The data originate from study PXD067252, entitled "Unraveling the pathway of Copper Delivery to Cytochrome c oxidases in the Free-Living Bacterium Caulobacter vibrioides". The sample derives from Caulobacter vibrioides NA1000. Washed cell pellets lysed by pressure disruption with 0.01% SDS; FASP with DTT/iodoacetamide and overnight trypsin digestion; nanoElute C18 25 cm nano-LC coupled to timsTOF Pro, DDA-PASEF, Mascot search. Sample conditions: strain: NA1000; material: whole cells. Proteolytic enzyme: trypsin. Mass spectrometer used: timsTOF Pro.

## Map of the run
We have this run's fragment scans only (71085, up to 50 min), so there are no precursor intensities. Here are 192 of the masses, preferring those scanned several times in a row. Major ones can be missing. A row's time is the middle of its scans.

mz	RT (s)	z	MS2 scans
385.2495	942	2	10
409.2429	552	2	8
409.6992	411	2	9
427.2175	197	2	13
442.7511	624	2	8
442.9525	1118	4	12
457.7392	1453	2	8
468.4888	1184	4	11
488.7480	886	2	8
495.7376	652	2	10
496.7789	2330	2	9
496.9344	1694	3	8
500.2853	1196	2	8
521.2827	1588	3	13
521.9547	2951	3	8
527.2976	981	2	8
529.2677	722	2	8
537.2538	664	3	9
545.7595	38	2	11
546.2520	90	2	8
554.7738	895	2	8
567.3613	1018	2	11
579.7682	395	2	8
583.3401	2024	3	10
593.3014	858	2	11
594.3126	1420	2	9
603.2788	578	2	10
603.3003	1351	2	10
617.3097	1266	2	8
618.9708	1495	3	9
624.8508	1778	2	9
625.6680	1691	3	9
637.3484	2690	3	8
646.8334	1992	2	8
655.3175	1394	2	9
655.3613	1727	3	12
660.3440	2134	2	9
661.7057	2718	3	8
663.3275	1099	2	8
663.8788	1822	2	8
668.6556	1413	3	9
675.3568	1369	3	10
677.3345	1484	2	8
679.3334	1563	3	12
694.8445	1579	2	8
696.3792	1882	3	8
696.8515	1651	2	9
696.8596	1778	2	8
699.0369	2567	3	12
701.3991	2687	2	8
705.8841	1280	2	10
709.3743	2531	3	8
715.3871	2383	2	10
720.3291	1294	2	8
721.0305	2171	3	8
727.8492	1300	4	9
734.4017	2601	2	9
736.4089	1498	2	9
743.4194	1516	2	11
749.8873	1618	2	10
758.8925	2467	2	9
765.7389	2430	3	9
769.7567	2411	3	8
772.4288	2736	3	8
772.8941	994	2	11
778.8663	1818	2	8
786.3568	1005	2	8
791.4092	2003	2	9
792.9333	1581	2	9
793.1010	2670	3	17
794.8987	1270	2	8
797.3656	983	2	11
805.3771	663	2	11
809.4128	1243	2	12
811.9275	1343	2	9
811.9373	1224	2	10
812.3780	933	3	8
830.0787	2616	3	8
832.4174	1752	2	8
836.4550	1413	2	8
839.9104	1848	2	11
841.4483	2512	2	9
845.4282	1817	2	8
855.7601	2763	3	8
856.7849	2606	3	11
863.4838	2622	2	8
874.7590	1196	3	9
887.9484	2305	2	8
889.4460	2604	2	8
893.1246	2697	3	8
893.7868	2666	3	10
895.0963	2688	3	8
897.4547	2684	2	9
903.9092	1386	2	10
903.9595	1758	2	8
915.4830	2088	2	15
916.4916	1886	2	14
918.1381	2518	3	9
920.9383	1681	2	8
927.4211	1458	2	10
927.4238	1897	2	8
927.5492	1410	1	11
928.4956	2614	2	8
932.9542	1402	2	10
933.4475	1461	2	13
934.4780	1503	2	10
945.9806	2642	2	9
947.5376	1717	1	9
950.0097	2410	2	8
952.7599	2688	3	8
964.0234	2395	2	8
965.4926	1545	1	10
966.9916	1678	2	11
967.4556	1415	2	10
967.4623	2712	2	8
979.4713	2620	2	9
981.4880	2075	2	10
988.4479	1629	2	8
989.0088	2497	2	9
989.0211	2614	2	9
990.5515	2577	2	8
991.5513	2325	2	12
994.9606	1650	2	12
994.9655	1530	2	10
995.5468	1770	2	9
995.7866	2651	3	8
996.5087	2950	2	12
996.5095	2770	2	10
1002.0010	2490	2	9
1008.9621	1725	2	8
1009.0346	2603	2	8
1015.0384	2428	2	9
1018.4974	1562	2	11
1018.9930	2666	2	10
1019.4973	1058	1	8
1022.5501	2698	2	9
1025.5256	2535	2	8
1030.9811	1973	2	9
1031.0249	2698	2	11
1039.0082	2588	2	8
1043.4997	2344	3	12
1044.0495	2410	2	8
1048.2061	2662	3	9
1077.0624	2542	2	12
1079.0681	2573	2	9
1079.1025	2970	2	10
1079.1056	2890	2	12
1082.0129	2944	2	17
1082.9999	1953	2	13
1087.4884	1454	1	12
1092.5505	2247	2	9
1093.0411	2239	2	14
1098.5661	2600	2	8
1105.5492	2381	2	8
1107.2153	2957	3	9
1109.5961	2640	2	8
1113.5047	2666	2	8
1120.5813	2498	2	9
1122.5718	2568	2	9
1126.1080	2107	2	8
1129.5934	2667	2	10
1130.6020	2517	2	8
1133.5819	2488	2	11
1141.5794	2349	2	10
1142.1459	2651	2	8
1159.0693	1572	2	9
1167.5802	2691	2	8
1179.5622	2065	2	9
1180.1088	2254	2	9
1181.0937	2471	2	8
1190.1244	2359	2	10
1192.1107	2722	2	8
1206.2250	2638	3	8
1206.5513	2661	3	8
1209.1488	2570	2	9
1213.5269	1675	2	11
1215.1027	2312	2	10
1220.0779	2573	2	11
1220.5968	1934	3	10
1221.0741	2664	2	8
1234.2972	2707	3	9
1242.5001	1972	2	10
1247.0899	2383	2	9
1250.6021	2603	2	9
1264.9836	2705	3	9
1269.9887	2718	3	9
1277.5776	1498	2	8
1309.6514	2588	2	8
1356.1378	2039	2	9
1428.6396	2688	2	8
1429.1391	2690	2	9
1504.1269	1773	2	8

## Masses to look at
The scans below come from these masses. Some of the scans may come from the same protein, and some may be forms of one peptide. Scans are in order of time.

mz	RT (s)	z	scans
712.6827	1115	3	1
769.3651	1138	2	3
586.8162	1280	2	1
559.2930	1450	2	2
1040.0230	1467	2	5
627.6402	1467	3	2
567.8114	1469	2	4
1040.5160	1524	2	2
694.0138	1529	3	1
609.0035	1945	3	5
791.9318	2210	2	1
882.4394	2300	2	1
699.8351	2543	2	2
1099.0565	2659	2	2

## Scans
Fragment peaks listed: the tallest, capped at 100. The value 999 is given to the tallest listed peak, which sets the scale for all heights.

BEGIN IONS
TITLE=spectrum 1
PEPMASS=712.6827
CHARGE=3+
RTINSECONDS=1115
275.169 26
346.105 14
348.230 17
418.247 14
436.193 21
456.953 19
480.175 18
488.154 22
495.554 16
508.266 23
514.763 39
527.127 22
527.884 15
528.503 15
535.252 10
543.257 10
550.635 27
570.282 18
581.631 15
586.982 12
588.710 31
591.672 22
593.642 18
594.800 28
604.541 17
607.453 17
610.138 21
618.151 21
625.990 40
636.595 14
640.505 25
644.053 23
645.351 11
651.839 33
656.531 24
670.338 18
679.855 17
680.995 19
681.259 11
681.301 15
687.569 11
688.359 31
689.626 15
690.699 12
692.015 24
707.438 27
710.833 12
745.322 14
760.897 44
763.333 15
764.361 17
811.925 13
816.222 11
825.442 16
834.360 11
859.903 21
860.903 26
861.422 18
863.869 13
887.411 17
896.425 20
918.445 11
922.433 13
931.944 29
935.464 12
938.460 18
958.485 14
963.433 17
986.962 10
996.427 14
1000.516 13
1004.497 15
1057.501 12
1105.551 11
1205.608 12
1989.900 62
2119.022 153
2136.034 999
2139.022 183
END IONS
Potential peptides:
* EDQDKFAVTSQNRAEAAQK (highly likely)
From: Acetyl-CoA acetyltransferase (CCNA_00544, A0A0H3C5Q0)
Peak identities:
275.169 y2
508.266 y9^2
651.839 y12^2
760.897 y14^2
488.154 b4
763.333 b6
834.360 b7
1989.900 b18
745.322 b6-H2O
887.411 b16-NH3^2
922.433 b17-H2O^2
986.962 b18-NH3^2
2136.034 p

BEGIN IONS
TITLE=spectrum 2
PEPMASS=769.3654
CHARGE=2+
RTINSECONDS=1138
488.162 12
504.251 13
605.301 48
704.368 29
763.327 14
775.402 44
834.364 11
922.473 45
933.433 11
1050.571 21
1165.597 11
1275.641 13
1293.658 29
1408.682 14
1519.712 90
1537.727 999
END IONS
Relative to scan 1, the neutral mass is about 598.31 Da lighter. Shared peaks include that scan's b4, b6 and b7.
Potential peptides:
* EDQDKFAVTSQNR (almost certain)
From: Acetyl-CoA acetyltransferase (CCNA_00544, A0A0H3C5Q0)
Peak identities:
504.251 y4
605.301 y5
704.368 y6
775.402 y7
922.473 y8
1050.571 y9
1165.597 y10
1293.658 y11
1408.682 y12
488.162 b4
763.327 b6
834.364 b7
933.433 b8
1275.641 y11-H2O
1537.727 p

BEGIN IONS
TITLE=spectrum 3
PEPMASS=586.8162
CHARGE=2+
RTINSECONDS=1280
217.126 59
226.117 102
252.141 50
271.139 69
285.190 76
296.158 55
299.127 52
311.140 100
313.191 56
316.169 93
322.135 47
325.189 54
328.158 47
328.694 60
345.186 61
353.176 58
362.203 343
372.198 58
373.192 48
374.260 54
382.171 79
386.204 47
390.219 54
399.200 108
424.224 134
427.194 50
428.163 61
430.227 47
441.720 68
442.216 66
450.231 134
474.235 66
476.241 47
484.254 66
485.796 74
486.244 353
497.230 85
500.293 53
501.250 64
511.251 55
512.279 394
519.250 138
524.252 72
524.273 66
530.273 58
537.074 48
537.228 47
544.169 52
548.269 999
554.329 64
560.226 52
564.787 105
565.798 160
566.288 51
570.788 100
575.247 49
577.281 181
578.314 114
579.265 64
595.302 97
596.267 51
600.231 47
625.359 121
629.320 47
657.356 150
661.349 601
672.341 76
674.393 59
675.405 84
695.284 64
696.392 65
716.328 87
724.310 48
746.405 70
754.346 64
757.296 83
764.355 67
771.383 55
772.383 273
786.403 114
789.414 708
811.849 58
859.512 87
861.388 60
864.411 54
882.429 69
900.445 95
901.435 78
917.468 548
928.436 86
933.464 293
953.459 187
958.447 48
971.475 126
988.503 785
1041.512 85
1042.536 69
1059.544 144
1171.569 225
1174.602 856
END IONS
Potential peptides:
* LAAQQIADGSAK (almost certain)
From: Acetyl-CoA acetyltransferase (CCNA_00544, A0A0H3C5Q0)
Peak identities:
362.203 y4
548.269 y6
661.349 y7
789.414 y8
917.468 y9
988.503 y10
1059.544 y11
530.273 y11^2
512.279 b5
625.359 b6
696.392 b7
772.383 y8-NH3
386.204 y8-H2O^2
900.445 y9-NH3
450.231 y9-H2O^2
971.475 y10-NH3
486.244 y10-NH3^2
1041.512 y11-H2O
1042.536 y11-NH3
578.314 p-NH3^2
271.139 int. AAQ
399.200 int. AAQQ

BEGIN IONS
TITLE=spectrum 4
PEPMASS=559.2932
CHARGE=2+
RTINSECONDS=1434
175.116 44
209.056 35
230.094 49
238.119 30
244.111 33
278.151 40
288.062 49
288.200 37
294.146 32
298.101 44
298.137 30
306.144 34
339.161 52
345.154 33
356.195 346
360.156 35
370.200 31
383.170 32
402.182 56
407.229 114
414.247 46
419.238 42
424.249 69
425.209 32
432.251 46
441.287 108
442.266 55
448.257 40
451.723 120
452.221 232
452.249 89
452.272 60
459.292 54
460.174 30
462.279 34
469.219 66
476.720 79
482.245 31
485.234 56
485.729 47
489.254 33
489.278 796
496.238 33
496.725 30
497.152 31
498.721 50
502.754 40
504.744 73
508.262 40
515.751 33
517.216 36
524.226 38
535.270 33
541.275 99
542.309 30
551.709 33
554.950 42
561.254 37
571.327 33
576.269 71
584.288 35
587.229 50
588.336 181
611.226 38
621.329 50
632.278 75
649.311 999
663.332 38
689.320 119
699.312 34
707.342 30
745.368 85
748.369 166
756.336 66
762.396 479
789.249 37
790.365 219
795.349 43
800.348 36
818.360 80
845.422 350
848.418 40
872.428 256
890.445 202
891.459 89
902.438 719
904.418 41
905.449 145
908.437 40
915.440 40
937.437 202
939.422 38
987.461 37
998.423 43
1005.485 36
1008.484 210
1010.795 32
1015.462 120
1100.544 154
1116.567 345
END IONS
Potential peptides:
* LNQLC(+57.02)GSGLR (almost certain)
From: Acetyl-CoA acetyltransferase (CCNA_00544, A0A0H3C5Q0)
Peak identities:
175.116 y1
288.200 y2
432.251 y4
489.278 y5
649.311 y6
762.396 y7
890.445 y8
502.754 y9^2
356.195 b3
414.247 y4-H2O
632.278 y6-NH3
745.368 y7-NH3
872.428 y8-H2O
987.461 y9-NH3
339.161 b3-NH3
452.249 b4-NH3
756.336 b7-NH3
402.182 int. QLC(+57.02)

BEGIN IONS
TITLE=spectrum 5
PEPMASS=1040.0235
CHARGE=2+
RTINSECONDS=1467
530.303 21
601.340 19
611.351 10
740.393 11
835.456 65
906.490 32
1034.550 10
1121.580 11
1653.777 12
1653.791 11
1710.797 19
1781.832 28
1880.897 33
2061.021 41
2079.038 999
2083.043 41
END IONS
Potential peptides:
* VVVAGGQESMSQAPHAQNLR (almost certain)
From: Acetyl-CoA acetyltransferase (CCNA_00544, A0A0H3C5Q0)
Peak identities:
530.303 y4
601.340 y5
835.456 y7
906.490 y8
1034.550 y9
1121.580 y10
1653.777 y15
1710.797 y16
1781.832 y17
1880.897 y18
611.351 b7
740.393 b8
2079.038 p

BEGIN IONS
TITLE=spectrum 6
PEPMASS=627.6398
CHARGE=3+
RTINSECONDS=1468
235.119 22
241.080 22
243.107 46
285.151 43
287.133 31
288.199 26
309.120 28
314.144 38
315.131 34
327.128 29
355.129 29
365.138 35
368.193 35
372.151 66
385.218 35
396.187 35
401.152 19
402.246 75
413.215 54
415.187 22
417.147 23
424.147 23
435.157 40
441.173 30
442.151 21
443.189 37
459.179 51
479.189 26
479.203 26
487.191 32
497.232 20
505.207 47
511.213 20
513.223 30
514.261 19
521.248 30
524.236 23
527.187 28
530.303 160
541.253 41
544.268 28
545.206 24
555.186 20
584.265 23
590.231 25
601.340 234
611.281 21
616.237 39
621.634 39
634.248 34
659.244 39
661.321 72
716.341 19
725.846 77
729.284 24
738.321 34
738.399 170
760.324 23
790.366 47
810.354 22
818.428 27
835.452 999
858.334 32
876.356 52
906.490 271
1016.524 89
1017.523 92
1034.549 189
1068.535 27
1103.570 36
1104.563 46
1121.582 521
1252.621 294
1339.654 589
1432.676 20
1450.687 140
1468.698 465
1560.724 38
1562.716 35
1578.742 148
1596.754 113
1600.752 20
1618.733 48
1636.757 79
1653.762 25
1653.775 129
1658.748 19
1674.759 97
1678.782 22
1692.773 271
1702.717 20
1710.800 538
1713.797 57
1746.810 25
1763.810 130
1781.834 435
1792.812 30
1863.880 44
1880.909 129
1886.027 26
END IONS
Against scan 5, the neutral mass is about 198.13 Da lighter. The peaks in common include scan 5's y5, y7, y8, y9, y10, y15, y16 and y17. Shifted by that mass: that scan's b7 to 413.215 (b5 here).
Potential peptides:
* VAGGQESMSQAPHAQNLR (almost certain)
From: Acetyl-CoA acetyltransferase (CCNA_00544, A0A0H3C5Q0)
Peak identities:
402.246 y3
530.303 y4
601.340 y5
738.399 y6
835.452 y7
906.490 y8
1034.549 y9
1121.582 y10
1252.621 y11
1339.654 y12
1468.698 y13
1596.754 y14
1653.775 y15
1710.800 y16
1781.834 y17
413.215 b5
760.324 b8
385.218 y3-NH3
818.428 y7-NH3
1017.523 y9-NH3
1103.570 y10-H2O
1104.563 y10-NH3
661.321 y12-H2O^2
1450.687 y13-H2O
725.846 y13-H2O^2
1578.742 y14-H2O
790.366 y14-NH3^2
1636.757 y15-NH3
1692.773 y16-H2O
1763.810 y17-H2O
396.187 b5-NH3
611.281 b7-H2O
621.634 p-H2O^3
1880.909 p
235.119 int. PH
243.107 int. QN
287.133 int. SQA
314.144 int. AQN
315.131 int. GQE
372.151 int. GGQE
435.157 int. ESMS

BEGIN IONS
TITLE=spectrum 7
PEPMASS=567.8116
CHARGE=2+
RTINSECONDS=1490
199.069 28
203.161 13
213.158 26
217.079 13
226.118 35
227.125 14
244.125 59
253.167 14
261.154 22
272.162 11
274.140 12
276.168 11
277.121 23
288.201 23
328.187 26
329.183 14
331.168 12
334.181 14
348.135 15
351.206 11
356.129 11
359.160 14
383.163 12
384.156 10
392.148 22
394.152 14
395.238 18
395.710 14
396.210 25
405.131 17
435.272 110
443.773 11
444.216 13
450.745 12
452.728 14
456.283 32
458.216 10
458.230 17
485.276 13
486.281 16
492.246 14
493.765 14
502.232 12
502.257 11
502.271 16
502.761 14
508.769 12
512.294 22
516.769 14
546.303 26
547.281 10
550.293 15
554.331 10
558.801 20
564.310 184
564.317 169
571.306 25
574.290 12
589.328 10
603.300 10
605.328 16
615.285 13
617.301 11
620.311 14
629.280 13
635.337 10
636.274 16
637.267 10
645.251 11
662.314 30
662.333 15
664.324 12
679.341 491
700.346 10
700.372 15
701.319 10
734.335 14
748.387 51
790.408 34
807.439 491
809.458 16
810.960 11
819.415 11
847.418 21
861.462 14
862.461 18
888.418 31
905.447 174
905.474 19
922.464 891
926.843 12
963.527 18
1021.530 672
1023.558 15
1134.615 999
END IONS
Potential peptides:
* IVDKDEFIR (almost certain)
From: Acetyl-CoA acetyltransferase (CCNA_00544, A0A0H3C5Q0)
Peak identities:
288.201 y2
435.272 y3
564.317 y4
679.341 y5
807.439 y6
922.464 y7
1021.530 y8
213.158 b2
328.187 b3
456.283 b4
571.306 b5
700.346 b6
847.418 b7
546.303 y4-H2O
547.281 y4-NH3
662.314 y5-NH3
331.168 y5-H2O^2
790.408 y6-NH3
395.710 y6-NH3^2
905.447 y7-NH3
452.728 y7-H2O^2
502.257 y8-H2O^2
502.761 y8-NH3^2
558.801 p-H2O^2
1134.615 p
392.148 int. DEF

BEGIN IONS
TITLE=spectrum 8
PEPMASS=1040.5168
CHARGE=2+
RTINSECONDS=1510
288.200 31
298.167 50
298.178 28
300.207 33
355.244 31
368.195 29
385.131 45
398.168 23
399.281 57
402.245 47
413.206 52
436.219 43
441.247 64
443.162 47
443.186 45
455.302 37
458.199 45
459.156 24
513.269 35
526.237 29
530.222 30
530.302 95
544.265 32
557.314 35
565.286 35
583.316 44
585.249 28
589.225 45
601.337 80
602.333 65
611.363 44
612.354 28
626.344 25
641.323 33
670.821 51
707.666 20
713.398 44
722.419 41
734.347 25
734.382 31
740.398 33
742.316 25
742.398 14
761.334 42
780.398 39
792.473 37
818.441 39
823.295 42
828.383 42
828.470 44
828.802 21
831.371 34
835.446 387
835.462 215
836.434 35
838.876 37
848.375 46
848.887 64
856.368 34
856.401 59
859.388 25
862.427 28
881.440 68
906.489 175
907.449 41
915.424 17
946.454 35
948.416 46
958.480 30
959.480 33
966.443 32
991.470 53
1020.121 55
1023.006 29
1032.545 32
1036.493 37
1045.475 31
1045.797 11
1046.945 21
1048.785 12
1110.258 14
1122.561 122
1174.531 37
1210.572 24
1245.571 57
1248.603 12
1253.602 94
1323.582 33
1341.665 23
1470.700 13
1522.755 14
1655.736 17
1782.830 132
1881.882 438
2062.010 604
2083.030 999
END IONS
Compared with scan 5, the neutral mass is about 0.99 Da heavier. Recurring here: that scan's b7, b8, y4, y5, y7 and y8. Moved by the same mass: scan 5's y10 to 1122.561, y17 to 1782.830, y18 to 1881.882.
Potential peptides:
* VVVAGGQESMSQ(+0.98)APHAQNLR (almost certain)
From: Acetyl-CoA acetyltransferase (CCNA_00544, A0A0H3C5Q0)
Peak identities:
288.200 y2
402.245 y3
530.302 y4
601.337 y5
835.446 y7
906.489 y8
1122.561 y10
1253.602 y11
670.821 y12^2
856.401 y16^2
1782.830 y17
1881.882 y18
611.363 b7
740.398 b8
958.480 b10
1174.531 b12
1245.571 b13
513.269 y4-NH3
818.441 y7-NH3
831.371 b17-NH3^2
959.480 b10 M+1

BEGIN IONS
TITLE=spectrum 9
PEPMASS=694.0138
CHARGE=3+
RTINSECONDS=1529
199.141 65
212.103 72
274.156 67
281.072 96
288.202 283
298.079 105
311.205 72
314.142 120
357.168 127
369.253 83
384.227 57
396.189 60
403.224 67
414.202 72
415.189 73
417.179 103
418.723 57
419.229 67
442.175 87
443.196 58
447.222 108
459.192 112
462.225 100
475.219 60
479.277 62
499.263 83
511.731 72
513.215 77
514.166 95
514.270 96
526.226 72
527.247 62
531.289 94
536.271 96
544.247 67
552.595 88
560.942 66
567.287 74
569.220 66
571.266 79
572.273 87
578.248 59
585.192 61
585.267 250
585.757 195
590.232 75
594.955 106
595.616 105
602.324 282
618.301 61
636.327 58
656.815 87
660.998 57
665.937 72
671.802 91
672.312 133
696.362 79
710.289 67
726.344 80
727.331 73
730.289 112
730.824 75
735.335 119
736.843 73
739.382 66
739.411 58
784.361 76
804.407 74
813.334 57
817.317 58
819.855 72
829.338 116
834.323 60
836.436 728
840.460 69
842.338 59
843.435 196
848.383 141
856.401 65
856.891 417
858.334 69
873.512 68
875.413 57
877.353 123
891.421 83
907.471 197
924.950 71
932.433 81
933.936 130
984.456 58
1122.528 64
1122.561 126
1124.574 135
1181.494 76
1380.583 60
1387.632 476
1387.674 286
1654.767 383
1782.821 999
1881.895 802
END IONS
Same neutral mass as scan 8, at another charge and at about the same time. A modification may sit on another residue here, which would move the fragments between the two sites. Recurring here: that scan's y2, y10, y16^2, y17 and y18.
Potential peptides:
* VVVAGGQESMSQAPHAQN(+0.98)LR (highly likely)
From: Acetyl-CoA acetyltransferase (CCNA_00544, A0A0H3C5Q0)
Peak identities:
288.202 y2
403.224 y3
531.289 y4
602.324 y5
739.382 y6
836.436 y7
418.723 y7^2
907.471 y8
1122.561 y10
735.335 y13^2
1654.767 y15
856.401 y16^2
1782.821 y17
1881.895 y18
199.141 b2
369.253 b4
514.270 y4-NH3
618.301 y11-H2O^2
726.344 y13-H2O^2
932.433 y18-H2O^2

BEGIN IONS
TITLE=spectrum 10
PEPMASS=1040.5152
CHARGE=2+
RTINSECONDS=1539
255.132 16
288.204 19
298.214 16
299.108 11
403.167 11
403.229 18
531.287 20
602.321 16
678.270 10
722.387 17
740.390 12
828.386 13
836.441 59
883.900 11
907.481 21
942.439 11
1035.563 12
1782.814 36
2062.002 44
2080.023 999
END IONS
Same precursor as scan 8 and at about the same time. A modification may sit on another residue here, which would move the fragments between the two sites. Shared peaks include scan 8's b8, y2 and y17.
Potential peptides:
* VVVAGGQESMSQAPHAQN(+0.98)LR (highly likely)
From: Acetyl-CoA acetyltransferase (CCNA_00544, A0A0H3C5Q0)
Peak identities:
288.204 y2
403.229 y3
531.287 y4
602.321 y5
836.441 y7
907.481 y8
1782.814 y17
298.214 b3
740.390 b8
722.387 b8-H2O
2080.023 p

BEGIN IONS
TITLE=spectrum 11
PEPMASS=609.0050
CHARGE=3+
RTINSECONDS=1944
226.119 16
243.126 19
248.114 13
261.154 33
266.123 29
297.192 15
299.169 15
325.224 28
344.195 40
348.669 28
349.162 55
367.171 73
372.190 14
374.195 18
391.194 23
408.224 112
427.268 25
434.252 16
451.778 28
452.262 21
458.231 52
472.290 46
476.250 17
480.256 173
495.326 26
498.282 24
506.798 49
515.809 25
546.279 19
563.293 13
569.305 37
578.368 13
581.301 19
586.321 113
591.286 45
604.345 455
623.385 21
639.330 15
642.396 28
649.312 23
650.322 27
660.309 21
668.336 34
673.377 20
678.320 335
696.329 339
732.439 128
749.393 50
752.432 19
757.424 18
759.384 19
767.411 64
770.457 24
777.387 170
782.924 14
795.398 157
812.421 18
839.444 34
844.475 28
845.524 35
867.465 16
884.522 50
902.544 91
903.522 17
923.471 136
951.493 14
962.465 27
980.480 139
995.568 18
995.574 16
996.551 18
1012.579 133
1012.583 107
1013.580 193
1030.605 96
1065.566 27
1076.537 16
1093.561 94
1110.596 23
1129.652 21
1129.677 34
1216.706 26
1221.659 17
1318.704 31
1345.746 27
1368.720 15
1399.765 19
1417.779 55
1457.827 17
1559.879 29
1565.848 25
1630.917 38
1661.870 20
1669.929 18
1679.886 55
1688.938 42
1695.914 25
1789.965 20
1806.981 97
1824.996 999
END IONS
Potential peptides:
* HGATIESVQGLKPVFNK (almost certain)
From: Acetyl-CoA acetyltransferase (CCNA_00544, A0A0H3C5Q0)
Peak identities:
261.154 y2
408.224 y3
604.345 y5
732.439 y6
845.524 y7
902.544 y8
451.778 y8^2
1030.605 y9
515.809 y9^2
1129.677 y10
1216.706 y11
1345.746 y12
673.377 y12^2
1559.879 y14
1630.917 y15
844.475 y16^2
266.123 b3
367.171 b4
480.256 b5
696.329 b7
348.669 b7^2
795.398 b8
980.480 b10
1093.561 b11
1221.659 b12
1318.704 b13
1417.779 b14
782.924 b15^2
391.194 y3-NH3
1013.580 y9-NH3
1669.929 y16-H2O
248.114 b3-H2O
349.162 b4-H2O
591.286 b6-H2O
678.320 b7-H2O
777.387 b8-H2O
962.465 b10-H2O
1076.537 b11-NH3
1399.765 b14-H2O
1661.870 b16-NH3
452.262 a5
668.336 a7
1065.566 a11
1824.996 p
299.169 int. QGL
325.224 int. KPV
344.195 int. PVF
372.190 int. SVQG
427.268 int. QGLK
472.290 int. KPVF

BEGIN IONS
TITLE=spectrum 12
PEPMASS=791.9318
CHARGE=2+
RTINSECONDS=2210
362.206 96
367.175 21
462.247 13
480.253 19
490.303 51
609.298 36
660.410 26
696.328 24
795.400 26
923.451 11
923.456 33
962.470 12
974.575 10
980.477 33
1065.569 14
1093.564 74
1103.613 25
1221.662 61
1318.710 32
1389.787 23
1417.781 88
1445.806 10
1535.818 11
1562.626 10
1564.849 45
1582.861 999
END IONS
Against scan 11, this peptide measures about 242.14 Da lighter. Shared peaks include that scan's b5, b7, b8, b10, b11, b12, b13 and b14. Shifted by that mass: scan 11's y5 to 362.206 (y3 here), y6 to 490.303 (y4 here), y8 to 660.410 (y6 here), y11 to 974.575 (y9 here), y12 to 1103.613 (y10 here).
Potential peptides:
* HGATIESVQGLKPVF (almost certain)
From: Acetyl-CoA acetyltransferase (CCNA_00544, A0A0H3C5Q0)
Peak identities:
362.206 y3
490.303 y4
660.410 y6
974.575 y9
1103.613 y10
1445.806 y14
367.175 b4
480.253 b5
609.298 b6
696.328 b7
795.400 b8
923.456 b9
980.477 b10
1093.564 b11
1221.662 b12
1318.710 b13
1417.781 b14
462.247 b5-H2O
962.470 b10-H2O
1065.569 a11
1389.787 a14
1582.861 p

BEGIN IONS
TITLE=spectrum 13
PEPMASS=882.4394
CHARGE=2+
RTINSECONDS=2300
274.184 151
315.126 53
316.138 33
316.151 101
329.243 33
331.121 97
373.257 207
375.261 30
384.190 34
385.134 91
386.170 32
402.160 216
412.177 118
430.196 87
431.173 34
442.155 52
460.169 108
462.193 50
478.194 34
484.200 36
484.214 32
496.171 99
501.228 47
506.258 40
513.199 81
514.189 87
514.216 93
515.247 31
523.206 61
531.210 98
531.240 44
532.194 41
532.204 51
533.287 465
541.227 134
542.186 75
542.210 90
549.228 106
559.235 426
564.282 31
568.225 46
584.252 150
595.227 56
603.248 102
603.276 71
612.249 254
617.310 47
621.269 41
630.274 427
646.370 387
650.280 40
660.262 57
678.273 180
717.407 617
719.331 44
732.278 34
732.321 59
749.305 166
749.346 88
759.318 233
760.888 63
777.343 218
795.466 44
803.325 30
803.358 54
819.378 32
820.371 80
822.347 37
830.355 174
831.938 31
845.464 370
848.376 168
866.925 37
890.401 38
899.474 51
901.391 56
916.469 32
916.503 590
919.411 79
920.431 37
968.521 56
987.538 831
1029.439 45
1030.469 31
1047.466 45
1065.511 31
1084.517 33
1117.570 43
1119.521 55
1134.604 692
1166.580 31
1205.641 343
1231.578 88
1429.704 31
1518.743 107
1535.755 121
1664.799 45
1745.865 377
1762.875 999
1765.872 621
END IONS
Potential peptides:
* VESNEAFAAQALC(+57.02)VVR (almost certain)
From: Acetyl-CoA acetyltransferase (CCNA_00544, A0A0H3C5Q0)
Peak identities:
274.184 y2
373.257 y3
533.287 y4
646.370 y5
717.407 y6
845.464 y7
916.503 y8
987.538 y9
1134.604 y10
1205.641 y11
1535.755 y14
1664.799 y15
316.151 b3
430.196 b4
559.235 b5
630.274 b6
777.343 b7
848.376 b8
919.411 b9
1047.466 b10
1231.578 b12
899.474 y8-NH3
1117.570 y10-NH3
1518.743 y14-NH3
412.177 b4-H2O
541.227 b5-H2O
542.210 b5-NH3
759.318 b7-H2O
830.355 b8-H2O
901.391 b9-H2O
531.240 a5
749.346 a7
331.121 int. ESN
402.160 int. SNEA
460.169 int. ESNE

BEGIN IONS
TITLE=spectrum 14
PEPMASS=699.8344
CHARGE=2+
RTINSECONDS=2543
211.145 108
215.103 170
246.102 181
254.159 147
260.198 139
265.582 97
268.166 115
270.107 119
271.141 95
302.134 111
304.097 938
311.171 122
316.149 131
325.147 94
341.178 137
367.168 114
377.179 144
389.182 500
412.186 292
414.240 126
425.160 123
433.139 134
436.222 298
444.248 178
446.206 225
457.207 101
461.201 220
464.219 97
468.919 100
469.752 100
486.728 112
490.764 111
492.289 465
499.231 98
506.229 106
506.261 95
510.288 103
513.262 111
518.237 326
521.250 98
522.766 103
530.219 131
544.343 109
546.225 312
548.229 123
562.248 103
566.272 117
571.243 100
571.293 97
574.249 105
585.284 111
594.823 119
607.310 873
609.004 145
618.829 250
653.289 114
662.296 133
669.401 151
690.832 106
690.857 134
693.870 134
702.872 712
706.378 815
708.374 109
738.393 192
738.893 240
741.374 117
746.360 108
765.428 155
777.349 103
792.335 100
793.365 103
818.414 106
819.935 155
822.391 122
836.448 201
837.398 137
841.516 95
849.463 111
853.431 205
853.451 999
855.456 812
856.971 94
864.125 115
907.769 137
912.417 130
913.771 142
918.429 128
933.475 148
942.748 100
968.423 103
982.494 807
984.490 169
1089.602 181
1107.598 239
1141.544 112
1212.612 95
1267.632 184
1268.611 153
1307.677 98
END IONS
Potential peptides:
* MGDLQ(+0.98)FVDTMIK (almost certain)
From: Acetyl-CoA acetyltransferase (CCNA_00544, A0A0H3C5Q0)
Peak identities:
260.198 y2
492.289 y4
607.310 y5
706.378 y6
853.451 y7
982.494 y8
1267.632 y11
304.097 b3
546.225 b5
690.832 p-H2O^2
316.149 int. VDT

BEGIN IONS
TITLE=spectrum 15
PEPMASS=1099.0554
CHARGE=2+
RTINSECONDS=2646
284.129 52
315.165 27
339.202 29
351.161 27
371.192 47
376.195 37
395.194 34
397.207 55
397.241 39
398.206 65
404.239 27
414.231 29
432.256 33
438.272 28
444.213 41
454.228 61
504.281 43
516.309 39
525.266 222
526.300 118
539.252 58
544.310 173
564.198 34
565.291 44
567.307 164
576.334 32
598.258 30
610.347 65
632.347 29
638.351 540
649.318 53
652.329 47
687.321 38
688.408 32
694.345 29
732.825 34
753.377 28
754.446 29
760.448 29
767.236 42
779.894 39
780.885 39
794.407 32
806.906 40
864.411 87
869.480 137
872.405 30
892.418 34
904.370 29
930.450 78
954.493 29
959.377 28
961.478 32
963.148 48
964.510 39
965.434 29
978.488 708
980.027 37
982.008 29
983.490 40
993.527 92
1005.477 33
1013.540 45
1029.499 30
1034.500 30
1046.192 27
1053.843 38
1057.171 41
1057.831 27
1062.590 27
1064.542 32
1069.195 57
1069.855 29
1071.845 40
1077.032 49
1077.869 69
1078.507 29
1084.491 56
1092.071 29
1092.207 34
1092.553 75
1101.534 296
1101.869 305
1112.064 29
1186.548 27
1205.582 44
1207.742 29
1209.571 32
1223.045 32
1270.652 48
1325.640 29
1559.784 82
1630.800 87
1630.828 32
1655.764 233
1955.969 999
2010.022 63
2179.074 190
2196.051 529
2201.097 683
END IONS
Potential peptides:
* AGIPVEAPAWSLNQ(+0.98)LC(+57.02)GSGLR (less likely)
* AGIPVEAPAWSLN(+0.98)QLC(+57.02)GSGLR (less likely)
The site of the modification is ambiguous.
From: Acetyl-CoA acetyltransferase (CCNA_00544, A0A0H3C5Q0), if the peptide is right
Peak identities (top candidate):
432.256 y4
649.318 y6
1005.477 y9
1205.582 y11
1559.784 y14
1630.800 y15
1955.969 y18
978.488 y18^2
339.202 b4
438.272 b5
567.307 b6
638.351 b7
1101.534 y10-NH3
806.906 y15-H2O^2
315.165 int. SLN
397.207 int. PVEA

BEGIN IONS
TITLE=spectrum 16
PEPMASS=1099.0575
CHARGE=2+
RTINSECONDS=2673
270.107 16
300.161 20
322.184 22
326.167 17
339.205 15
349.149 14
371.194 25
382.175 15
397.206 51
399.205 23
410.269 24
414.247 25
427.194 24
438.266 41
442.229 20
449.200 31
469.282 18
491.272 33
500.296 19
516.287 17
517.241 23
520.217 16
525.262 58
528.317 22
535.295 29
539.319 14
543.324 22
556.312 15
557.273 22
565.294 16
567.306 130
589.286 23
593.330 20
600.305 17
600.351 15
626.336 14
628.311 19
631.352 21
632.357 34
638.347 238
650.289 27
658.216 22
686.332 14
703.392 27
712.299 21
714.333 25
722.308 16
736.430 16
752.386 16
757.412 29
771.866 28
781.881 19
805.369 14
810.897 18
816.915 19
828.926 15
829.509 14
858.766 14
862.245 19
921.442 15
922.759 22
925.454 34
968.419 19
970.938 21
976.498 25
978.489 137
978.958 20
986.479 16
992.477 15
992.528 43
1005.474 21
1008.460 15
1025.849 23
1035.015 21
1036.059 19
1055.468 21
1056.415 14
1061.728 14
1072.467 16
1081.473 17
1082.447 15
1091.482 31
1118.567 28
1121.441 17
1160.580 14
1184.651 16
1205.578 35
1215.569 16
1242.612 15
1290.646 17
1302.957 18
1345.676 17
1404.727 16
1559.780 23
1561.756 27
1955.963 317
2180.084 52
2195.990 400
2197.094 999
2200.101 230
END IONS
Potential peptides:
* AGIPVEAPAWSLN(+0.98)QLC(+57.02)GSGLR (about even)
* AGIPVEAPAWSLNQ(+0.98)LC(+57.02)GSGLR (less likely)
The site of the modification is ambiguous.
From: Acetyl-CoA acetyltransferase (CCNA_00544, A0A0H3C5Q0)
Peak identities (top candidate):
1005.474 y9
1118.567 y10
1205.578 y11
1559.780 y14
1955.963 y18
978.489 y18^2
1035.015 y19^2
339.205 b4
438.266 b5
567.306 b6
638.347 b7
992.528 b10
414.247 y4-H2O
771.866 y14-NH3^2
921.442 y17-NH3^2
1290.646 b13-NH3
539.319 a6
2197.094 p
397.206 int. PVEA
565.294 int. PVEAPA

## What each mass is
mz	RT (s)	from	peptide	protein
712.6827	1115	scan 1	EDQDKFAVTSQNRAEAAQK	Acetyl-CoA acetyltransferase (A0A0H3C5Q0)
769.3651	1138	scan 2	EDQDKFAVTSQNR	Acetyl-CoA acetyltransferase (A0A0H3C5Q0)
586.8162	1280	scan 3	LAAQQIADGSAK	Acetyl-CoA acetyltransferase (A0A0H3C5Q0)
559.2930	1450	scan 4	LNQLC(+57.02)GSGLR	Acetyl-CoA acetyltransferase (A0A0H3C5Q0)
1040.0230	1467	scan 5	VVVAGGQESMSQAPHAQNLR	Acetyl-CoA acetyltransferase (A0A0H3C5Q0)
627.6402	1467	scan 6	VAGGQESMSQAPHAQNLR	Acetyl-CoA acetyltransferase (A0A0H3C5Q0)
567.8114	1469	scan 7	IVDKDEFIR	Acetyl-CoA acetyltransferase (A0A0H3C5Q0)
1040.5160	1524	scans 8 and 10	VVVAGGQESMSQ(+0.98)APHAQNLR	Acetyl-CoA acetyltransferase (A0A0H3C5Q0)
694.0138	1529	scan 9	VVVAGGQESMSQAPHAQN(+0.98)LR	Acetyl-CoA acetyltransferase (A0A0H3C5Q0)
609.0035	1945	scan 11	HGATIESVQGLKPVFNK	Acetyl-CoA acetyltransferase (A0A0H3C5Q0)
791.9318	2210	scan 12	HGATIESVQGLKPVF	Acetyl-CoA acetyltransferase (A0A0H3C5Q0)
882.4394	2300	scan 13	VESNEAFAAQALC(+57.02)VVR	Acetyl-CoA acetyltransferase (A0A0H3C5Q0)
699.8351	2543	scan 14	MGDLQ(+0.98)FVDTMIK	Acetyl-CoA acetyltransferase (A0A0H3C5Q0)
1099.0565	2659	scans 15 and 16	AGIPVEAPAWSLN(+0.98)QLC(+57.02)GSGLR (site uncertain)	Acetyl-CoA acetyltransferase (A0A0H3C5Q0)

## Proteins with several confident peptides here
- Scans 1, 2, 3, 4, 5, 6, 7, 8, 9, 10, 11, 12, 13, 14 and 16: 12 peptides of Acetyl-CoA acetyltransferase (CCNA_00544, A0A0H3C5Q0). These scans cover residues 73-93, 97-128, 133-144, 172-190, 211-236 and 312-327 of its 391 residues. Scan 15 may belong here too.